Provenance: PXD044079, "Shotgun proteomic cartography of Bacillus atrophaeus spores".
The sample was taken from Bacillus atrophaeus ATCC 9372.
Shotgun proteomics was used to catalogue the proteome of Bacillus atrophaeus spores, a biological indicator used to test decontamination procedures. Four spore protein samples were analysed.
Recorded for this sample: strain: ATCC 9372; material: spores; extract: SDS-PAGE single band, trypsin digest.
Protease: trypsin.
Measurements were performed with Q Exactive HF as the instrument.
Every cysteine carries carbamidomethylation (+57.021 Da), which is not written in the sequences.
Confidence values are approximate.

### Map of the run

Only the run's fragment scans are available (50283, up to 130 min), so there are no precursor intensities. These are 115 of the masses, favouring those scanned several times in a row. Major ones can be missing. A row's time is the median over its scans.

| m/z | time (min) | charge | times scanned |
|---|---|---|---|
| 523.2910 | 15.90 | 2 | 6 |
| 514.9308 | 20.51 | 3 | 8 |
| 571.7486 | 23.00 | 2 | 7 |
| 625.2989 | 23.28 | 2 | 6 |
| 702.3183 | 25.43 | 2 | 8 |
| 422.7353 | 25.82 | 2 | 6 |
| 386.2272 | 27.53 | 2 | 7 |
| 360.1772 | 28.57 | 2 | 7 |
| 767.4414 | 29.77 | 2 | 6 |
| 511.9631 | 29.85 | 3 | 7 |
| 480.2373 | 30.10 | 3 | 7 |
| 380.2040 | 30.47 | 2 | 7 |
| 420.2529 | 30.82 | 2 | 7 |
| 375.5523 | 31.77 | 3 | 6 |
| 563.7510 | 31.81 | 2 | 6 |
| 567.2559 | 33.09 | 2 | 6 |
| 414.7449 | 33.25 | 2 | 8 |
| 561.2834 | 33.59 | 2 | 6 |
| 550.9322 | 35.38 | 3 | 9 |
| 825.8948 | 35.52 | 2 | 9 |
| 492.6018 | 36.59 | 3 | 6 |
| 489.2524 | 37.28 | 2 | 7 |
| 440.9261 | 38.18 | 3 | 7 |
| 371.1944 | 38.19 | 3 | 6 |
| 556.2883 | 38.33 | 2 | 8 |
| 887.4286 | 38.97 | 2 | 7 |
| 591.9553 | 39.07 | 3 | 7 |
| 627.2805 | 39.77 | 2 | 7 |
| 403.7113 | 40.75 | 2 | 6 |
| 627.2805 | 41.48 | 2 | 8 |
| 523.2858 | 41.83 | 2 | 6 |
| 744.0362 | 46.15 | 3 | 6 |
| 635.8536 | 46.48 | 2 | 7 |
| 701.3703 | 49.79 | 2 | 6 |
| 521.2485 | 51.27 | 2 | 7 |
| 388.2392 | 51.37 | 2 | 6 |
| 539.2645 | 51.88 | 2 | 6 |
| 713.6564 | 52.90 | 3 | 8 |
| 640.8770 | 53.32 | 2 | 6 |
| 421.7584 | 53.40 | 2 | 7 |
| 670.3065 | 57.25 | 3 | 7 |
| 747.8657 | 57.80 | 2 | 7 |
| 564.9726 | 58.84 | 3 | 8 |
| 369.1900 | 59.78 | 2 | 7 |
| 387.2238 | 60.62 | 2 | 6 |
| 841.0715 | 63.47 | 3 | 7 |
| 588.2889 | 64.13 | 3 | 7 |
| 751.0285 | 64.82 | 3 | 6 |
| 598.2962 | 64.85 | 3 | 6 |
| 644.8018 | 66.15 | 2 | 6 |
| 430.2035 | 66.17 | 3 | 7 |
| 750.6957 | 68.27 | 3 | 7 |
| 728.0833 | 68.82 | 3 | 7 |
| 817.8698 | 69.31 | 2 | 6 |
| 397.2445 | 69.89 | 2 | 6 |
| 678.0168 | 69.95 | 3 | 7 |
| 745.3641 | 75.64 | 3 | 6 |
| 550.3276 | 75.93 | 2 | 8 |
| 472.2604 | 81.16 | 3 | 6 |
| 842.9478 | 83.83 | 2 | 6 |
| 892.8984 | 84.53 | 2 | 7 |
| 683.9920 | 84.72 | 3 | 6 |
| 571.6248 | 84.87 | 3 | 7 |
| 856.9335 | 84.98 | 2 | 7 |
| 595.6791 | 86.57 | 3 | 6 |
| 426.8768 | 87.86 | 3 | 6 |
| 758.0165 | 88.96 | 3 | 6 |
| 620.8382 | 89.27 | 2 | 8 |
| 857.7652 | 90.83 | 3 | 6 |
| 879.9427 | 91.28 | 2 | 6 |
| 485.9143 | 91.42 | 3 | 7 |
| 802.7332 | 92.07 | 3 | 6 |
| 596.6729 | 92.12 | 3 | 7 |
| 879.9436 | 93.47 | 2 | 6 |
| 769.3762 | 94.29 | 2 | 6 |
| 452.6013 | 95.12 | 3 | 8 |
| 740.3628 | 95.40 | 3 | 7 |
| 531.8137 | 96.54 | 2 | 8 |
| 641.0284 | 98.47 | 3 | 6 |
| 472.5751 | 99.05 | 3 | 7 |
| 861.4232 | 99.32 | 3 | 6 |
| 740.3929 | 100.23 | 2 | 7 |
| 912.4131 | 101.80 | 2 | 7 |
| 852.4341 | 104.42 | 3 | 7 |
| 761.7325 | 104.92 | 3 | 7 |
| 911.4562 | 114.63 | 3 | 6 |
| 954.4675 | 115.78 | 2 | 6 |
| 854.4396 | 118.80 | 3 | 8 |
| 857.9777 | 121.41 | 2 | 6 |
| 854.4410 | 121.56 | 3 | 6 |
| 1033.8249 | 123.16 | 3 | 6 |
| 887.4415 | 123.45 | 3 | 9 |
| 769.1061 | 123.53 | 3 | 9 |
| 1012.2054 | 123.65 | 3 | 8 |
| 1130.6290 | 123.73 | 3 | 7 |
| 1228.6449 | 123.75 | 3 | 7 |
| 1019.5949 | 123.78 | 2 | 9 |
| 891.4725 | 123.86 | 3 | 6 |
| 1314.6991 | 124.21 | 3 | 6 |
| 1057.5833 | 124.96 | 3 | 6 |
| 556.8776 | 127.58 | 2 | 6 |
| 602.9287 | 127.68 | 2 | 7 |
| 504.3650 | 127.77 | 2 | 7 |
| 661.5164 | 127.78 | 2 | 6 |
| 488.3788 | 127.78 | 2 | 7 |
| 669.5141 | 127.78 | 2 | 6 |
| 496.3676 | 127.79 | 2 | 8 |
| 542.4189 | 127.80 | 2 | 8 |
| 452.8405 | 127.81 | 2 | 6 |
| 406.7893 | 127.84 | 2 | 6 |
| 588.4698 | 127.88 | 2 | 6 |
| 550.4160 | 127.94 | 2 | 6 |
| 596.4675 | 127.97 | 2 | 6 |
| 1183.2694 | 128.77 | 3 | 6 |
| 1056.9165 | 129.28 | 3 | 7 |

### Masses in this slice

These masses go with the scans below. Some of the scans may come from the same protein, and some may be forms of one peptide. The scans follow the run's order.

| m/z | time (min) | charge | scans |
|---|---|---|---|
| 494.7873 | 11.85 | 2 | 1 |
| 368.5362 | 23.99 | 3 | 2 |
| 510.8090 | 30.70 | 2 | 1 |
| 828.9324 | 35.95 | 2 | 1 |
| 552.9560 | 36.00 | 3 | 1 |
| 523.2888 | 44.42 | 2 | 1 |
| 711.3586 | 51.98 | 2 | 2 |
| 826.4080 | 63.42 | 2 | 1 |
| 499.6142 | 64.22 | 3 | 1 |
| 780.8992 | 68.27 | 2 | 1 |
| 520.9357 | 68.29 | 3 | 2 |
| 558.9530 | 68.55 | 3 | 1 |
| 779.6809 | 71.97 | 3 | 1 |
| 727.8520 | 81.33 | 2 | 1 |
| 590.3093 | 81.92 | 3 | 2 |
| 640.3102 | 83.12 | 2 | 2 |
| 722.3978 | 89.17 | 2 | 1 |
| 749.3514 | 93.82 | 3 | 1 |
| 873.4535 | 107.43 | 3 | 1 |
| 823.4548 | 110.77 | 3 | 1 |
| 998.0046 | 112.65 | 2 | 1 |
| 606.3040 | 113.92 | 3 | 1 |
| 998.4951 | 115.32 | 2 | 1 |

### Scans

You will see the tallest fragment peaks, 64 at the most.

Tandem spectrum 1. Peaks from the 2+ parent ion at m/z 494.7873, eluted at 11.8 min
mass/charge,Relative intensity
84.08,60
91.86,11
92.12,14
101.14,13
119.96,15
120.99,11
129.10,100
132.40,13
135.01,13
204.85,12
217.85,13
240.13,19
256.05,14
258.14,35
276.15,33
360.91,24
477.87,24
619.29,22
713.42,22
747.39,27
Best match: KIKDIDEK
Confidence: probable, 90%
Source protein: 2,3,4,5-tetrahydropyridine-2,6-dicarboxylate N-acetyltransferase (dapH, A0ABM5LW00)
Identified fragments: [(84.08, "Imm-K-NH3"), (129.10, "y1-H2O"), (258.14, "y2-H2O"), (276.15, "y2"), (619.29, "y5"), (713.42, "b6"), (747.39, "y6")]

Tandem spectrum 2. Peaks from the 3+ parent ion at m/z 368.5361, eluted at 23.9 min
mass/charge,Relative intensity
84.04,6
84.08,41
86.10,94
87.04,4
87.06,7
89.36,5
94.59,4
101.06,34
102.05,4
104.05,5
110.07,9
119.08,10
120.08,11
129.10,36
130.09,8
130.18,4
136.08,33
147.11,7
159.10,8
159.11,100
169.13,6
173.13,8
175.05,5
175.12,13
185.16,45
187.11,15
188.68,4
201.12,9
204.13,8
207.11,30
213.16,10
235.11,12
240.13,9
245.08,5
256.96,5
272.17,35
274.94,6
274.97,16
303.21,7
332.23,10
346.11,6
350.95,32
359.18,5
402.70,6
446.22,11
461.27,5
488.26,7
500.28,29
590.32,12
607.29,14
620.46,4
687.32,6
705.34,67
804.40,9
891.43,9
Best match: VLSVDEEKGK
Confidence: secure, 99%
Source protein: General stress protein 13 (BATR1942_13540, A0ABM5M0H5)
Identified fragments: [(84.04, "Imm-E-H2O"), (84.08, "Imm-K-NH3"), (86.10, "Imm-L/I"), (129.10, "y1-H2O"), (130.09, "y1-NH3"), (147.11, "y1"), (185.16, "a2"), (187.11, "y2-NH3"), (204.13, "y2"), (213.16, "b2"), (332.23, "y3"), (402.70, "y7^2+"), (446.22, "y8^2+"), (461.27, "y4"), (590.32, "y5"), (687.32, "y6-H2O"), (705.34, "y6"), (804.40, "y7"), (891.43, "y8")]

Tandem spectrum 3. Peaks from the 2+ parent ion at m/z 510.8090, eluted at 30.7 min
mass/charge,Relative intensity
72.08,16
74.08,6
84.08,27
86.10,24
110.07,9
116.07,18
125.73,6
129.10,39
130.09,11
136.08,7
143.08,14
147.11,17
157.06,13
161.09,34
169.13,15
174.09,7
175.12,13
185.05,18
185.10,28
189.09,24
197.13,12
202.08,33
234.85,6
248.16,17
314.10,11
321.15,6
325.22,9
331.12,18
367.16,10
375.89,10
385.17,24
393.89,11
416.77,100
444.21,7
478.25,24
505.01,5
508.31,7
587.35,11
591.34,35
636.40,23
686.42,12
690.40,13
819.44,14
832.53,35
Best match: STPVKVYVK
Confidence: probable, 95%
Source protein: 2,3,4,5-tetrahydropyridine-2,6-dicarboxylate N-acetyltransferase (dapH, A0ABM5LW00)
Identified fragments: [(72.08, "Imm-V"), (84.08, "Imm-K-NH3"), (129.10, "y1-H2O"), (130.09, "y1-NH3"), (136.08, "Imm-Y"), (147.11, "y1"), (161.09, "a2"), (189.09, "b2"), (325.22, "internal PVK"), (416.77, "y7^2+"), (508.31, "y4"), (587.35, "internal PVKVY"), (636.40, "y5"), (686.42, "internal PVKVYV"), (832.53, "y7")]
Probably mixed in: SNEVLTETK, charge 2, m/z 510.76; its peaks: b2 202.08, y2 248.16, b3 331.12, y4 478.25, y5 591.34, y6 690.40, y7 819.44

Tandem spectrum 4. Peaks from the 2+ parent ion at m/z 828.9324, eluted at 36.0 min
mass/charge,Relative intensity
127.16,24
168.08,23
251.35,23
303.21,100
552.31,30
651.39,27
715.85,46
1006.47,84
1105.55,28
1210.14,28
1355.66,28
Best match: LITSHVSEDVSADKR
Confidence: probable, 90%
Source protein: Geranyltranstransferase (BATR1942_10450, A0ABN3ZFK4)
Identified fragments: [(303.21, "y2"), (552.31, "b5"), (651.39, "b6"), (715.85, "y13^2+"), (1006.47, "y9"), (1105.55, "y10")]

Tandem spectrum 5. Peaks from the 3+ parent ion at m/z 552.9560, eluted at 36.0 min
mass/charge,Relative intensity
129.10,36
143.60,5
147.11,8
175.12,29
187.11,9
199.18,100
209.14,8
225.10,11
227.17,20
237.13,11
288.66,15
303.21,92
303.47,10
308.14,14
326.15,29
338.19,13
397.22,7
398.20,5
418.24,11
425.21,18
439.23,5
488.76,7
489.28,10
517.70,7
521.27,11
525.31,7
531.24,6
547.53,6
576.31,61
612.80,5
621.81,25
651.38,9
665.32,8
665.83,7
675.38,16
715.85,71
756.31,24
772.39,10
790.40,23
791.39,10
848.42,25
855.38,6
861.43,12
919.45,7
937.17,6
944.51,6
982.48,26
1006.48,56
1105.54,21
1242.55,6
Same neutral mass as scan 4, in a different charge state and at about the same time. The peaks in common include that scan's b6, y2, y9, y10 and y13^2+.
Best match: LITSHVSEDVSADKR
Confidence: secure, 99%
Source protein: Geranyltranstransferase (BATR1942_10450, A0ABN3ZFK4)
Identified fragments: [(143.60, "y2-NH3^2+"), (175.12, "y1"), (187.11, "internal VS"), (199.18, "a2"), (209.14, "internal HV-CO"), (225.10, "internal SH"), (227.17, "b2"), (237.13, "internal HV"), (288.66, "y5^2+"), (303.21, "y2"), (308.14, "internal TSH-H2O"), (326.15, "internal TSH"), (338.19, "y6^2+"), (418.24, "y3"), (425.21, "internal TSHV"), (439.23, "internal ITSH"), (489.28, "y4"), (576.31, "y5"), (612.80, "y11-H2O^2+"), (621.81, "y11^2+"), (651.38, "b6"), (665.32, "y12^2+"), (675.38, "y6"), (715.85, "y13^2+"), (772.39, "y14^2+"), (790.40, "y7"), (919.45, "y8"), (982.48, "b9"), (1006.48, "y9"), (1105.54, "y10")]

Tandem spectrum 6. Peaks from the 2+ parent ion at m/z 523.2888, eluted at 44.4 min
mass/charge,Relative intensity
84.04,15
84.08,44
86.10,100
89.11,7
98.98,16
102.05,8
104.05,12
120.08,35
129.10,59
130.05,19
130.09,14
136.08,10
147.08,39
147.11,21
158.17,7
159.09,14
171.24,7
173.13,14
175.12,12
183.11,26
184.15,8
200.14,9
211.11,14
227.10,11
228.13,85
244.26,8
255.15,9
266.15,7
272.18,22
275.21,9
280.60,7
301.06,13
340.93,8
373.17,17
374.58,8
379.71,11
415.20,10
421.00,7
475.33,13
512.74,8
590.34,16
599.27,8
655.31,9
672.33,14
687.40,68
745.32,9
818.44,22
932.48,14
Best match: LNMPDSLKK
Confidence: secure, 99%
Source protein: Geranyltranstransferase (BATR1942_10450, A0ABN3ZFK4)
Identified fragments: [(84.08, "Imm-K-NH3"), (86.10, "Imm-L/I"), (104.05, "Imm-M"), (129.10, "y1-H2O"), (130.09, "y1-NH3"), (147.11, "y1"), (200.14, "a2"), (211.11, "b2-NH3"), (228.13, "b2"), (275.21, "y2"), (475.33, "y4"), (687.40, "y6"), (818.44, "y7"), (932.48, "y8")]

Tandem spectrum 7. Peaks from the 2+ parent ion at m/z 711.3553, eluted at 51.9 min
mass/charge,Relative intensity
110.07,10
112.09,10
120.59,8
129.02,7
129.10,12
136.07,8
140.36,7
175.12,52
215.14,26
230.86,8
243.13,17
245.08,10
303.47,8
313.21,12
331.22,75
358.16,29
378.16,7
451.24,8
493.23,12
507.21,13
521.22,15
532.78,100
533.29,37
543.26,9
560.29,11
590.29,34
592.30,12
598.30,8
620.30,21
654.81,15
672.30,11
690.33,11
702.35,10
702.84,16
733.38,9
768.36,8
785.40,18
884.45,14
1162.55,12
Best match: IEDYVLENDRR
Confidence: secure, 99%
Source protein: 2,3,4,5-tetrahydropyridine-2,6-dicarboxylate N-acetyltransferase (dapH, A0ABM5LW00)
Identified fragments: [(112.09, "Imm-R-NH3"), (136.07, "Imm-Y"), (175.12, "y1"), (215.14, "a2"), (243.13, "b2"), (245.08, "internal ED"), (313.21, "y2-H2O"), (331.22, "y2"), (358.16, "b3"), (378.16, "internal DYV"), (451.24, "y7^2+"), (493.23, "a4"), (507.21, "internal EDYV"), (521.22, "b4"), (532.78, "y8^2+"), (543.26, "y4-NH3"), (560.29, "y4"), (590.29, "y9^2+"), (620.30, "b5"), (654.81, "y10^2+"), (672.30, "y5-NH3"), (702.35, "parent-H2O^2+"), (702.84, "parent-NH3^2+"), (733.38, "b6"), (785.40, "y6-NH3"), (884.45, "y7-NH3"), (1162.55, "y9-NH3")]

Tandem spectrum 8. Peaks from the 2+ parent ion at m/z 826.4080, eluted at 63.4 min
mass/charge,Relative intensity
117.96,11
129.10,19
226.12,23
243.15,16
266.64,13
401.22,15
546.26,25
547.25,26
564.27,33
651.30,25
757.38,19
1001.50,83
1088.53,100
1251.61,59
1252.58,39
Best match: TGNKYSPFPEELNR
Confidence: probable, 90%
Source protein: UDP-N-acetylglucosamine 2-epimerase (non-hydrolyzing) (BATR1942_15730, A0ABM5M1R5)
Identified fragments: [(243.15, "internal NK"), (401.22, "b4"), (546.26, "b5-H2O"), (547.25, "b5-NH3"), (564.27, "b5"), (651.30, "b6"), (757.38, "y6"), (1001.50, "y8"), (1088.53, "y9"), (1251.61, "y10")]

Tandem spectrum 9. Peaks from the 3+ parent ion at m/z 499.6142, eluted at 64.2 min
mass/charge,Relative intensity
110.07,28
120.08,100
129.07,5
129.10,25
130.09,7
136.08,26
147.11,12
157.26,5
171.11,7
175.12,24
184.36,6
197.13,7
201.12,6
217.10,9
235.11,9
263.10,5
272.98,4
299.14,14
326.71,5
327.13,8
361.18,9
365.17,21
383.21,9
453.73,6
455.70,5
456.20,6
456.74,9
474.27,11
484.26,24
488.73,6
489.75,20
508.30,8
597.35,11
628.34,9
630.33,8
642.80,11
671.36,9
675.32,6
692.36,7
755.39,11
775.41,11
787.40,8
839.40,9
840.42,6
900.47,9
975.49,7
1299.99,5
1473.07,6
Best match: LGEDKMILLTAHR
Confidence: secure, 99%
Source protein: UDP-N-acetylglucosamine 2-epimerase (non-hydrolyzing) (BATR1942_15730, A0ABM5M1R5)
Identified fragments: [(110.07, "Imm-H"), (171.11, "b2"), (175.12, "y1"), (383.21, "y3"), (484.26, "y4"), (597.35, "y5"), (787.40, "b7"), (900.47, "b8")]

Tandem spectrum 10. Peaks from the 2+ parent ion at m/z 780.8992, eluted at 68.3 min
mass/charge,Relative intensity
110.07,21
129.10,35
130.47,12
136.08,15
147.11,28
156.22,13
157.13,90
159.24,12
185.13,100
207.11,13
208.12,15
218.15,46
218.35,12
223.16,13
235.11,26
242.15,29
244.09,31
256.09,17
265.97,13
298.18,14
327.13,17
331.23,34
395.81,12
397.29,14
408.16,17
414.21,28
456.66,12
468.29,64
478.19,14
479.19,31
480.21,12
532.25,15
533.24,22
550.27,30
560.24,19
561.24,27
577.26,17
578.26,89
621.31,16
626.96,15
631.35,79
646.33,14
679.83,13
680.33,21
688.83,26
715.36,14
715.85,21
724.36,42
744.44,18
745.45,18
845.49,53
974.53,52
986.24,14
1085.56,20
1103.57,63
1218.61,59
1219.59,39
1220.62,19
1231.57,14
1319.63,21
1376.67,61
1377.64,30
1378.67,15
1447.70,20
Best match: LAGTDEETIYHLAK
Confidence: secure, 99%
Source protein: UDP-N-acetylglucosamine 2-epimerase (non-hydrolyzing) (BATR1942_15730, A0ABM5M1R5)
Identified fragments: [(110.07, "Imm-H"), (129.10, "y1-H2O"), (136.08, "Imm-Y"), (147.11, "y1"), (157.13, "a2"), (185.13, "b2"), (218.15, "y2"), (242.15, "b3"), (331.23, "y3"), (414.21, "internal IYH"), (468.29, "y4"), (631.35, "y5"), (679.83, "y12-H2O^2+"), (680.33, "y12-NH3^2+"), (688.83, "y12^2+"), (715.36, "y13-H2O^2+"), (715.85, "y13-NH3^2+"), (724.36, "y13^2+"), (744.44, "y6"), (845.49, "y7"), (974.53, "y8"), (1085.56, "y9-H2O"), (1103.57, "y9"), (1218.61, "y10"), (1319.63, "y11"), (1376.67, "y12"), (1447.70, "y13")]

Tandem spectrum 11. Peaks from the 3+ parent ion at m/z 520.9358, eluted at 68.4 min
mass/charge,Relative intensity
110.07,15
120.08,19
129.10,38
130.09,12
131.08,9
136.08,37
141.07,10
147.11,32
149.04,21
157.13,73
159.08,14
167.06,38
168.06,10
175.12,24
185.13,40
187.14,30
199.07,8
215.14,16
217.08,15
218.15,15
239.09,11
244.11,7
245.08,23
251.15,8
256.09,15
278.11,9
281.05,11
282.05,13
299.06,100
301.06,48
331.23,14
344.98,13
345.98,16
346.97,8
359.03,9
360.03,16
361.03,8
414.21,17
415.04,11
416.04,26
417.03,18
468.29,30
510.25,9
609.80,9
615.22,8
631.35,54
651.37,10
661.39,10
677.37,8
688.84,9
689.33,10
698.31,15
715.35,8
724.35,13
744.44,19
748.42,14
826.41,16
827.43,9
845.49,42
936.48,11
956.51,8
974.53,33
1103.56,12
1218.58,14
Same neutral mass as scan 10, at another charge and at about the same time. Shared peaks include scan 10's y5, y6, y7, y8, y9, y10, y12^2+ and y13^2+.
Best match: LAGTDEETIYHLAK
Confidence: secure, 99%
Source protein: UDP-N-acetylglucosamine 2-epimerase (non-hydrolyzing) (BATR1942_15730, A0ABM5M1R5)
Identified fragments: [(110.07, "Imm-H"), (129.10, "y1-H2O"), (130.09, "y1-NH3"), (131.08, "internal GT-CO"), (136.08, "Imm-Y"), (141.07, "internal GT-H2O"), (147.11, "y1"), (157.13, "a2"), (159.08, "internal GT"), (185.13, "b2"), (187.14, "internal TI-CO"), (199.07, "internal TD-H2O"), (215.14, "internal TI"), (217.08, "internal TD"), (218.15, "y2"), (245.08, "internal DE"), (251.15, "internal HL"), (331.23, "y3"), (414.21, "internal IYH"), (468.29, "y4"), (609.80, "y10^2+"), (631.35, "y5"), (688.84, "y12^2+"), (689.33, "y12^2+ 13C"), (715.35, "y13-H2O^2+"), (724.35, "y13^2+"), (744.44, "y6"), (845.49, "y7"), (956.51, "y8-H2O"), (974.53, "y8"), (1103.56, "y9"), (1218.58, "y10")]

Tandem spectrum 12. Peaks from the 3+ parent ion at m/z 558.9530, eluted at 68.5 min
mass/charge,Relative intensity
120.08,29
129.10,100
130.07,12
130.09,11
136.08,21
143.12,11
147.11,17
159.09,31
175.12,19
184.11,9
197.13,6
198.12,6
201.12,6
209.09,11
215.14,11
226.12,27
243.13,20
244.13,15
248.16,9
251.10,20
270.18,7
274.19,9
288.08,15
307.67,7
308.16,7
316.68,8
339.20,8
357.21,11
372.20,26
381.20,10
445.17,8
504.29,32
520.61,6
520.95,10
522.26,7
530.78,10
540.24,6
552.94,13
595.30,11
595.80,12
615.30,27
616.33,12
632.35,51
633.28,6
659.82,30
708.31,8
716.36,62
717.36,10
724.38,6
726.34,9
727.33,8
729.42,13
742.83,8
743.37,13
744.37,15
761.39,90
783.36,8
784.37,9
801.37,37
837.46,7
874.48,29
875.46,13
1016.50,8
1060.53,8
Best match: DKLEEWIEQSNRK
Confidence: secure, 99%
Source protein: General stress protein 13 (BATR1942_13540, A0ABM5M0H5)
Identified fragments: [(129.10, "y1-H2O"), (130.09, "y1-NH3"), (147.11, "y1"), (159.09, "Imm-W"), (215.14, "internal LE-CO"), (226.12, "b2-H2O"), (243.13, "internal LE"), (244.13, "b2"), (307.67, "y5-H2O^2+"), (308.16, "y5-NH3^2+"), (316.68, "y5^2+"), (339.20, "b3-H2O"), (357.21, "b3"), (372.20, "y6-H2O^2+"), (381.20, "y6^2+"), (445.17, "internal EEW"), (504.29, "y4"), (530.78, "y8^2+"), (552.94, "parent-H2O^3+"), (595.30, "y9^2+"), (615.30, "b5"), (632.35, "y5"), (659.82, "y10^2+"), (716.36, "y11^2+"), (744.37, "y6-NH3"), (761.39, "y6"), (783.36, "b6-H2O"), (801.37, "b6"), (874.48, "y7")]

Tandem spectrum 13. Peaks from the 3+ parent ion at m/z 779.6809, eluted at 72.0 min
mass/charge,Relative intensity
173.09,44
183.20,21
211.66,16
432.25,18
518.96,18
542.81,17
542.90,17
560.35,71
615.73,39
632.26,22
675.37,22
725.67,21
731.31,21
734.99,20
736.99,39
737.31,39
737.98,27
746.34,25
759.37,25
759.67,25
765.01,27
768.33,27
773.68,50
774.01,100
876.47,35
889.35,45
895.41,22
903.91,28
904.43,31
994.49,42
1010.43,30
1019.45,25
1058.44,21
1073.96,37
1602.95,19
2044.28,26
Best match: none found

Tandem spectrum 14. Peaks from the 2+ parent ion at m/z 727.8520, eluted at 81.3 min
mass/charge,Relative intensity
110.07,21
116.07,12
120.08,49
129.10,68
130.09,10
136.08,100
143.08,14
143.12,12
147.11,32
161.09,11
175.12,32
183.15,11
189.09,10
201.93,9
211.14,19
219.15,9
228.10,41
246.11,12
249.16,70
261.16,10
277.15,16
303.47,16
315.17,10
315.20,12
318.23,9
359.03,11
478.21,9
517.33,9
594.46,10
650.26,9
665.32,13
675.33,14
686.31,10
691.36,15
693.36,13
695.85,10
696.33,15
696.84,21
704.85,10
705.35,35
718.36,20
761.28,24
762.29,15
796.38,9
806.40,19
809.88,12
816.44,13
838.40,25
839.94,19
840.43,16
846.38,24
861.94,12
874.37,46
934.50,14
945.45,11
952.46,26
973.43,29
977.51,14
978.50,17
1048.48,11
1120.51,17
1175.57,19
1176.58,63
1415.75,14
Best match: unknown

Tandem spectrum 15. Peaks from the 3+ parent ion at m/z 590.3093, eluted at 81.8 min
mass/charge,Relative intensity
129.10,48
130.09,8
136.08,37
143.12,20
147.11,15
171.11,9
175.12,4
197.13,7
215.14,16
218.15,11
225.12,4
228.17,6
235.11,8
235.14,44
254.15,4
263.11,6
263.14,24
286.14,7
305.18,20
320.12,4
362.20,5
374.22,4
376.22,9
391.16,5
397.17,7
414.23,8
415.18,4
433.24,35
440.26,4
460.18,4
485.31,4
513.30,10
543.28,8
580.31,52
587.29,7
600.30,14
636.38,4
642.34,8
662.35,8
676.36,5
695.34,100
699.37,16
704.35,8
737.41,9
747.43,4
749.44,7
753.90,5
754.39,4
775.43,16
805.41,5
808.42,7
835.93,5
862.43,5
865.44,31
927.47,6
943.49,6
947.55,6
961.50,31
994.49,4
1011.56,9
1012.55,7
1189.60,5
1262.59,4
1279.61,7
Best match: VYVKGDLEGIDFGASAK
Confidence: secure, 99%
Source protein: 2,3,4,5-tetrahydropyridine-2,6-dicarboxylate N-acetyltransferase (dapH, A0ABM5LW00)
Identified fragments: [(129.10, "y1-H2O"), (130.09, "y1-NH3"), (136.08, "Imm-Y"), (143.12, "internal GI-CO"), (147.11, "y1"), (171.11, "internal GI"), (218.15, "y2"), (228.17, "internal VK"), (235.14, "a2"), (263.14, "b2"), (286.14, "internal GDL"), (305.18, "y3"), (320.12, "internal DFG"), (362.20, "b3"), (376.22, "y4"), (391.16, "internal DFGA"), (414.23, "internal KGDL"), (415.18, "internal GDLE"), (433.24, "y5"), (580.31, "y6"), (662.35, "b6"), (695.34, "y7"), (704.35, "y14^2+"), (775.43, "b7"), (808.42, "y8"), (865.44, "y9"), (943.49, "b9-H2O"), (961.50, "b9"), (994.49, "y10"), (1189.60, "b11"), (1262.59, "y13-NH3"), (1279.61, "y13")]

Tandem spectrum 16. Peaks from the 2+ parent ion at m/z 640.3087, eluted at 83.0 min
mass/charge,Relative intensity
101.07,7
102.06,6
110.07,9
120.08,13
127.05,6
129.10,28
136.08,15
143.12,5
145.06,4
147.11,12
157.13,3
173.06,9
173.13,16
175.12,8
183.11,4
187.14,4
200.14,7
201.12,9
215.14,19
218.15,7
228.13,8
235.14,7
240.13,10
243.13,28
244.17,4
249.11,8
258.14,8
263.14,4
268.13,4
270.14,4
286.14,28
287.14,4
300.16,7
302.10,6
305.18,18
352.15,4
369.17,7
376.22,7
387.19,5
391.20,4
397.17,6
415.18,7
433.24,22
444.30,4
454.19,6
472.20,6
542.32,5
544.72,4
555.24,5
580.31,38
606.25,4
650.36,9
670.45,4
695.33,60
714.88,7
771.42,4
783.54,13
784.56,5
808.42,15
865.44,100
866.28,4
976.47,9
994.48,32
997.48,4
Relative to scan 15, this peptide measures about 489.30 Da lighter. The peaks in common include scan 15's y3, y4, y5, y6, y7, y8, y9 and y10. Moved by the same mass: scan 15's b9 to 472.20 (b5 here).
Best match: GDLEGIDFGASAK
Confidence: probable, 90%
Source protein: 2,3,4,5-tetrahydropyridine-2,6-dicarboxylate N-acetyltransferase (dapH, A0ABM5LW00)
Identified fragments: [(102.06, "Imm-E"), (120.08, "Imm-F"), (129.10, "y1-H2O"), (145.06, "a2"), (147.11, "y1"), (173.06, "b2"), (200.14, "y2-H2O"), (201.12, "y2-NH3"), (215.14, "internal LE-CO"), (218.15, "y2"), (243.13, "internal LE"), (258.14, "a3"), (268.13, "b3-H2O"), (286.14, "b3"), (300.16, "internal LEG"), (305.18, "y3"), (376.22, "y4"), (387.19, "a4"), (397.17, "b4-H2O"), (415.18, "b4"), (433.24, "y5"), (454.19, "b5-H2O"), (472.20, "b5"), (580.31, "y6"), (695.33, "y7"), (808.42, "y8"), (865.44, "y9"), (976.47, "y10-H2O"), (994.48, "y10")]

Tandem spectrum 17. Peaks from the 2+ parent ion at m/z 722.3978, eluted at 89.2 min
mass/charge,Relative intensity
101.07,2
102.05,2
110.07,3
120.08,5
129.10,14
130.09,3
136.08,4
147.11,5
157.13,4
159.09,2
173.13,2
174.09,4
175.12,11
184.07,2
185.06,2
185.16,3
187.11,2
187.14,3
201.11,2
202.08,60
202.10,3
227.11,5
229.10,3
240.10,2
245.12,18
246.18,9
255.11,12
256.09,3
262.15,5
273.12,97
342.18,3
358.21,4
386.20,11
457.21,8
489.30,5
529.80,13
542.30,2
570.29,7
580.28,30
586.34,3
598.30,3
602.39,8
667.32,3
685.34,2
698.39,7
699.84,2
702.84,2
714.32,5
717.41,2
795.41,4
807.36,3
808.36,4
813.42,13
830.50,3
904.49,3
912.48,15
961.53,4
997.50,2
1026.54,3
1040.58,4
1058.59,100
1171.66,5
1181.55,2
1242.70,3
Best match: NSAIPMLDLKDVK
Confidence: secure, 99%
Source protein: 2,3,4,5-tetrahydropyridine-2,6-dicarboxylate N-acetyltransferase (dapH, A0ABM5LW00)
Identified fragments: [(129.10, "y1-H2O"), (130.09, "y1-NH3"), (147.11, "y1"), (174.09, "a2"), (184.07, "b2-H2O"), (185.06, "b2-NH3"), (201.11, "internal PM-CO"), (202.08, "b2"), (229.10, "internal PM"), (245.12, "a3"), (246.18, "y2"), (255.11, "b3-H2O"), (256.09, "b3-NH3"), (273.12, "b3"), (342.18, "internal IPM"), (358.21, "a4"), (386.20, "b4"), (457.21, "internal PMLD"), (489.30, "y4"), (529.80, "y9^2+"), (542.30, "b10^2+"), (570.29, "internal PMLDL"), (586.34, "y10^2+"), (602.39, "y5"), (698.39, "internal PMLDLK"), (717.41, "y6"), (830.50, "y7"), (961.53, "y8"), (1040.58, "y9-H2O"), (1058.59, "y9"), (1171.66, "y10"), (1242.70, "y11")]

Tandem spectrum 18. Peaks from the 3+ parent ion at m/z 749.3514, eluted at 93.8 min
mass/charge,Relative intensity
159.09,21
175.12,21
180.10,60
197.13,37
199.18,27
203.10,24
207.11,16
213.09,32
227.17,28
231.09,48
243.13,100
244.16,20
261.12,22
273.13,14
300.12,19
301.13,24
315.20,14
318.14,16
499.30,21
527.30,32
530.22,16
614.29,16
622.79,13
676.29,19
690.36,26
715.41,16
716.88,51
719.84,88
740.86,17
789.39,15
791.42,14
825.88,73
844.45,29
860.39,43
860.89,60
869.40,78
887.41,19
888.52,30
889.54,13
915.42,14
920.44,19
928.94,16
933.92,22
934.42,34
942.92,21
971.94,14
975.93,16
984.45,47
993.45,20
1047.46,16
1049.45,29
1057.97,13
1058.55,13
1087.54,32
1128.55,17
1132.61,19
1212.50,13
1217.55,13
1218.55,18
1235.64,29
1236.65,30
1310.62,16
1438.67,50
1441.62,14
Best match: LLYHYGYRDEQPDSFTEL
Confidence: secure, 99%
Source protein: UDP-N-acetylglucosamine 2-epimerase (non-hydrolyzing) (BATR1942_15730, A0ABM5M1R5)
Identified fragments: [(199.18, "a2"), (213.09, "internal PD"), (227.17, "b2"), (243.13, "y2-H2O"), (273.13, "internal YH-CO"), (300.12, "internal PDS"), (301.13, "internal YH"), (499.30, "a4"), (527.30, "b4"), (690.36, "b5"), (719.84, "b11^2+"), (825.88, "b13^2+"), (860.39, "y14^2+"), (860.89, "b14-NH3^2+"), (869.40, "b14^2+"), (933.92, "b15-H2O^2+"), (934.42, "b15-NH3^2+"), (942.92, "b15^2+"), (984.45, "b16-H2O^2+"), (993.45, "b16^2+"), (1047.46, "y9-H2O"), (1049.45, "b17-NH3^2+"), (1057.97, "b17^2+"), (1310.62, "b10"), (1438.67, "b11")]
Probably mixed in: SNRGTELECLGWEQEAVLR, charge 3, m/z 749.70; its peaks: y1 175.12, y6 715.41, y7 844.45, b8 887.41, b11 1217.55

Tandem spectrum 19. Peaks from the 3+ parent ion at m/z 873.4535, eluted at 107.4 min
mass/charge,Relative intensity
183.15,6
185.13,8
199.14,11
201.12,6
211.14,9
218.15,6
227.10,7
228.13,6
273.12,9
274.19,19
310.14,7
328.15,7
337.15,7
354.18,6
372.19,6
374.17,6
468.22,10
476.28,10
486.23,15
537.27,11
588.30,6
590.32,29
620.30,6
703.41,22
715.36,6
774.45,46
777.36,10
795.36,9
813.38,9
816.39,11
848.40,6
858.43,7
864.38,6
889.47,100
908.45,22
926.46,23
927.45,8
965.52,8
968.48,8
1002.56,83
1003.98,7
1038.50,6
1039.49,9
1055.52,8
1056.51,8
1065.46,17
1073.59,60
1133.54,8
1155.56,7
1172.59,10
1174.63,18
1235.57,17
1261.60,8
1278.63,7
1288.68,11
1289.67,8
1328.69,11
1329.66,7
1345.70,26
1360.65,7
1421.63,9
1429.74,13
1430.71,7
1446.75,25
Best match: ENKNPETIFVTGNTAIDALNTTVR
Confidence: secure, 99%
Source protein: UDP-N-acetylglucosamine 2-epimerase (non-hydrolyzing) (BATR1942_15730, A0ABM5M1R5)
Identified fragments: [(185.13, "internal AI"), (201.12, "internal VT"), (227.10, "internal PE"), (228.13, "internal LN"), (273.12, "internal TGN"), (274.19, "y2"), (310.14, "internal PET-H2O"), (328.15, "internal PET"), (354.18, "b3-H2O"), (372.19, "b3"), (374.17, "internal TGNT"), (468.22, "b4-H2O"), (476.28, "y4"), (486.23, "b4"), (537.27, "b9^2+"), (588.30, "internal PETIF"), (590.32, "y5"), (703.41, "y6"), (715.36, "y14-NH3^2+"), (774.45, "y7"), (795.36, "b7-H2O"), (813.38, "b7"), (889.47, "y8"), (908.45, "b8-H2O"), (926.46, "b8"), (1002.56, "y9"), (1055.52, "b9-H2O"), (1056.51, "b9-NH3"), (1073.59, "y10"), (1155.56, "b10-NH3"), (1172.59, "b10"), (1174.63, "y11"), (1288.68, "y12"), (1328.69, "y13-NH3"), (1345.70, "y13"), (1429.74, "y14-NH3"), (1446.75, "y14")]

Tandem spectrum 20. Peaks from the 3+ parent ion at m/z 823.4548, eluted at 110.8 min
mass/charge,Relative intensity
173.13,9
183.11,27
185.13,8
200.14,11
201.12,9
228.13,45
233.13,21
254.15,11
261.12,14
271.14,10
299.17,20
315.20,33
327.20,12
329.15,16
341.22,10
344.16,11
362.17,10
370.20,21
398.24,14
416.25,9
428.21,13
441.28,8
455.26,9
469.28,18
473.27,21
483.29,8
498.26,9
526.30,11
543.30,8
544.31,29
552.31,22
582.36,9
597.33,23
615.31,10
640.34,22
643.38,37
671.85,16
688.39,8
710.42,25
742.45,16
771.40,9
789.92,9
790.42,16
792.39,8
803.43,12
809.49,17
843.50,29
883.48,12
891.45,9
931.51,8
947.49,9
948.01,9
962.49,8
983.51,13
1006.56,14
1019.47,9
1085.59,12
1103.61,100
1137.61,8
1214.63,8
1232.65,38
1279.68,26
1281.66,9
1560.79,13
Best match: GAVVAAGAIVVNDVEPYTVVAGTPAK
Confidence: secure, 99%
Source protein: 2,3,4,5-tetrahydropyridine-2,6-dicarboxylate N-acetyltransferase (dapH, A0ABM5LW00)
Identified fragments: [(185.13, "internal AI"), (200.14, "a3"), (201.12, "y2-NH3"), (228.13, "b3"), (233.13, "internal PY-CO"), (261.12, "internal PY"), (271.14, "internal AAGA"), (299.17, "internal VAAG"), (315.20, "y3"), (327.20, "b4"), (329.15, "internal VND"), (341.22, "internal AVVA"), (344.16, "internal PYT-H2O"), (362.17, "internal PYT"), (398.24, "b5"), (416.25, "y4"), (441.28, "a6"), (455.26, "y5-H2O"), (469.28, "b6"), (473.27, "y5"), (526.30, "b7"), (543.30, "y11-H2O^2+"), (544.31, "y6"), (552.31, "y11^2+"), (597.33, "b8"), (643.38, "y7"), (710.42, "b9"), (742.45, "y8"), (809.49, "b10"), (843.50, "y9"), (1006.56, "y10"), (1085.59, "y11-H2O"), (1103.61, "y11"), (1214.63, "y12-H2O"), (1232.65, "y12"), (1560.79, "y15")]

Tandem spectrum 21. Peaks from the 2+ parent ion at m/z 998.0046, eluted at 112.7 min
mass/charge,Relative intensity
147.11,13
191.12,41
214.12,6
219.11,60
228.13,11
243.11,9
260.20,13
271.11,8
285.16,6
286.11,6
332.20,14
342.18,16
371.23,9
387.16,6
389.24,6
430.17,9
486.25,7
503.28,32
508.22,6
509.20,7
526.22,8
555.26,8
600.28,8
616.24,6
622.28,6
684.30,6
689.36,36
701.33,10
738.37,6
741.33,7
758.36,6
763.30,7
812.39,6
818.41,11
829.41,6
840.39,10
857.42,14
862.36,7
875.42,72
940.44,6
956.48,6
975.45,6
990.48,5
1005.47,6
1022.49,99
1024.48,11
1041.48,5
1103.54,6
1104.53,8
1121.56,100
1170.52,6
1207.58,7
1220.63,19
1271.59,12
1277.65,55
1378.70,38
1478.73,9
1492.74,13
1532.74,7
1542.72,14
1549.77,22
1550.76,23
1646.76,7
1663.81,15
Best match: AFLNGNTGVVFGEWNEIK
Confidence: secure, 99%
Source protein: 2,3,4,5-tetrahydropyridine-2,6-dicarboxylate N-acetyltransferase (dapH, A0ABM5LW00)
Identified fragments: [(147.11, "y1"), (191.12, "a2"), (219.11, "b2"), (228.13, "internal LN"), (260.20, "y2"), (285.16, "internal LNG"), (286.11, "internal NGN"), (332.20, "b3"), (371.23, "y3-H2O"), (387.16, "internal NGNT"), (389.24, "y3"), (503.28, "y4"), (600.28, "b6-NH3"), (689.36, "y5"), (701.33, "b7-NH3"), (818.41, "y6"), (857.42, "b9-NH3"), (875.42, "y7"), (956.48, "b10-NH3"), (1005.47, "y8-NH3"), (1022.49, "y8"), (1103.54, "b11-NH3"), (1104.53, "y9-NH3"), (1121.56, "y9"), (1220.63, "y10"), (1277.65, "y11"), (1378.70, "y12"), (1532.74, "y14-NH3"), (1549.77, "y14"), (1550.76, "y14 13C"), (1663.81, "y15")]
Probably mixed in: VNQIGTLTETFDAIEM(+15.99)AK, charge 2, m/z 999.00; its peaks: b2 214.12, b3 342.18, y8 940.44, y11 1271.59, y14 1542.72

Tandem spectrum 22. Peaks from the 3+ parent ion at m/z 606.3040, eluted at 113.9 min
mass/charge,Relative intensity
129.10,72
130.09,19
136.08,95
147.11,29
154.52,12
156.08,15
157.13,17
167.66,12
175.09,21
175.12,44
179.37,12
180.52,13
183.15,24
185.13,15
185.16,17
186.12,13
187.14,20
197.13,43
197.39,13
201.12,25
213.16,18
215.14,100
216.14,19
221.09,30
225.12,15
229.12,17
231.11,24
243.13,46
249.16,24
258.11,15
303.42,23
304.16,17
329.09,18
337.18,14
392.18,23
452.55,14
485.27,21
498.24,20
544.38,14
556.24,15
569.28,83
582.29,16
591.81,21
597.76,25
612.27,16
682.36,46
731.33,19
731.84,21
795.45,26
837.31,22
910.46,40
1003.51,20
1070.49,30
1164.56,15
Best match: ELLYDLCDLIAARDH
Confidence: secure, 99%
Source protein: Geranyltranstransferase (BATR1942_10450, A0ABN3ZFK4)
Identified fragments: [(136.08, "Imm-Y"), (156.08, "y1"), (215.14, "a2"), (225.12, "b2-H2O"), (243.13, "b2"), (392.18, "internal LYD"), (498.24, "y4"), (569.28, "y5"), (682.36, "y6"), (731.33, "y12^2+"), (731.84, "y12^2+ 13C"), (795.45, "y7"), (910.46, "y8"), (1070.49, "y9")]

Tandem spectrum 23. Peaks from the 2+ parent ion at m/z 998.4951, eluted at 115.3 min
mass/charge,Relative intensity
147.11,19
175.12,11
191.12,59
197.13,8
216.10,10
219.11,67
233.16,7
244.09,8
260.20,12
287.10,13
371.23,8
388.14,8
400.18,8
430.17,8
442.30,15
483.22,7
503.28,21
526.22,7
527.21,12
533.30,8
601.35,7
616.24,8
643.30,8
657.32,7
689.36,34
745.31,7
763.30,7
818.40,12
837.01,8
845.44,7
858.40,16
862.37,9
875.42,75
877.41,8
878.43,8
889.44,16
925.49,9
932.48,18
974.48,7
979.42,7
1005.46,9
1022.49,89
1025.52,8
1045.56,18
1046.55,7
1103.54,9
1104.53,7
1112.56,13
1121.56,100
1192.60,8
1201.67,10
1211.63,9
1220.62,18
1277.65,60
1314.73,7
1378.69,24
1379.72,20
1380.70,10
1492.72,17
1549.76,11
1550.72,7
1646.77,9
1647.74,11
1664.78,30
Compared with scan 21, this peptide measures about 0.98 Da heavier. The peaks in common include that scan's y4, y5, y6, y8, y10, y11, y12 and y14. Shifted by that mass: that scan's y15 to 1664.78.
Best match: AFLN(+0.98)GNTGVVFGEWNEIK
Confidence: secure, 98%
Source protein: 2,3,4,5-tetrahydropyridine-2,6-dicarboxylate N-acetyltransferase (dapH, A0ABM5LW00)
Identified fragments: [(147.11, "y1"), (191.12, "a2"), (216.10, "internal NT"), (219.11, "b2"), (244.09, "internal NE"), (260.20, "y2"), (287.10, "internal N(+0.98)GN"), (371.23, "y3-H2O"), (388.14, "internal N(+0.98)GNT"), (430.17, "internal EWN"), (503.28, "y4"), (689.36, "y5"), (818.40, "y6"), (858.40, "b9-NH3"), (875.42, "b9"), (889.44, "y16^2+"), (974.48, "b10"), (1005.46, "y8-NH3"), (1022.49, "y8"), (1103.54, "b11-H2O"), (1104.53, "b11-NH3"), (1121.56, "b11"), (1220.62, "y10"), (1277.65, "y11"), (1378.69, "y12"), (1492.72, "y13"), (1549.76, "y14"), (1646.77, "y15-H2O"), (1647.74, "y15-NH3"), (1664.78, "y15")]

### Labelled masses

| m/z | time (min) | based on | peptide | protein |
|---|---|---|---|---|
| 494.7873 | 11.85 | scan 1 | KIKDIDEK | dapH |
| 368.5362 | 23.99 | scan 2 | VLSVDEEKGK | General stress protein 13 (A0ABM5M0H5) |
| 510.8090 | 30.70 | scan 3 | STPVKVYVK | dapH |
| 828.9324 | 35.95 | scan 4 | LITSHVSEDVSADKR | Geranyltranstransferase (A0ABN3ZFK4) |
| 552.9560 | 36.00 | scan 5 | LITSHVSEDVSADKR | Geranyltranstransferase (A0ABN3ZFK4) |
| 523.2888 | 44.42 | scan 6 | LNMPDSLKK | Geranyltranstransferase (A0ABN3ZFK4) |
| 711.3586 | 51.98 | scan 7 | IEDYVLENDRR | dapH |
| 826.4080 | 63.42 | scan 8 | TGNKYSPFPEELNR | UDP-N-acetylglucosamine 2-epimerase (non-hydrolyzing) (A0ABM5M1R5) |
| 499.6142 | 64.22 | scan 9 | LGEDKMILLTAHR | UDP-N-acetylglucosamine 2-epimerase (non-hydrolyzing) (A0ABM5M1R5) |
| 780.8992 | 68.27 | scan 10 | LAGTDEETIYHLAK | UDP-N-acetylglucosamine 2-epimerase (non-hydrolyzing) (A0ABM5M1R5) |
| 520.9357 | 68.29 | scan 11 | LAGTDEETIYHLAK | UDP-N-acetylglucosamine 2-epimerase (non-hydrolyzing) (A0ABM5M1R5) |
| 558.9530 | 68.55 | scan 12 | DKLEEWIEQSNRK | General stress protein 13 (A0ABM5M0H5) |
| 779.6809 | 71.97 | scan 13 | no label | - |
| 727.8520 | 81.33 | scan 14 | no label | - |
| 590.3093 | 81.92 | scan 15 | VYVKGDLEGIDFGASAK | dapH |
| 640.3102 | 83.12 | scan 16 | GDLEGIDFGASAK | dapH |
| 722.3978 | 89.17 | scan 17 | NSAIPMLDLKDVK | dapH |
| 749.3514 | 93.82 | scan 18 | LLYHYGYRDEQPDSFTEL | UDP-N-acetylglucosamine 2-epimerase (non-hydrolyzing) (A0ABM5M1R5) |
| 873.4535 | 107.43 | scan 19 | ENKNPETIFVTGNTAIDALNTTVR | UDP-N-acetylglucosamine 2-epimerase (non-hydrolyzing) (A0ABM5M1R5) |
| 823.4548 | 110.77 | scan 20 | GAVVAAGAIVVNDVEPYTVVAGTPAK | dapH |
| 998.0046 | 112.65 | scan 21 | AFLNGNTGVVFGEWNEIK | dapH |
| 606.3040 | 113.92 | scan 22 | ELLYDLCDLIAARDH | Geranyltranstransferase (A0ABN3ZFK4) |
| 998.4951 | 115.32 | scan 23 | AFLN(+0.98)GNTGVVFGEWNEIK | dapH |

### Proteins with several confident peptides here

- Scans 1, 3, 7, 15, 16, 17, 20, 21 and 23: 8 peptides of 2,3,4,5-tetrahydropyridine-2,6-dicarboxylate N-acetyltransferase (dapH, A0ABM5LW00). These scans cover residues 19-58, 68-91 and 189-222 of its 236 residues.
- Scans 2 and 12: 2 peptides of General stress protein 13 (BATR1942_13540, A0ABM5M0H5). These scans cover residues 62-71 and 113-125 of its 130 residues.
- Scans 4, 5, 6 and 22: 3 peptides of Geranyltranstransferase (BATR1942_10450, A0ABN3ZFK4). These scans cover residues 27-35, 125-139 and 282-296 of its 296 residues.
- Scans 8, 9, 10, 11, 18 and 19: 5 peptides of UDP-N-acetylglucosamine 2-epimerase (non-hydrolyzing) (BATR1942_15730, A0ABM5M1R5). These scans cover residues 125-138, 162-185, 196-208, 318-331 and 363-380 of its 380 residues.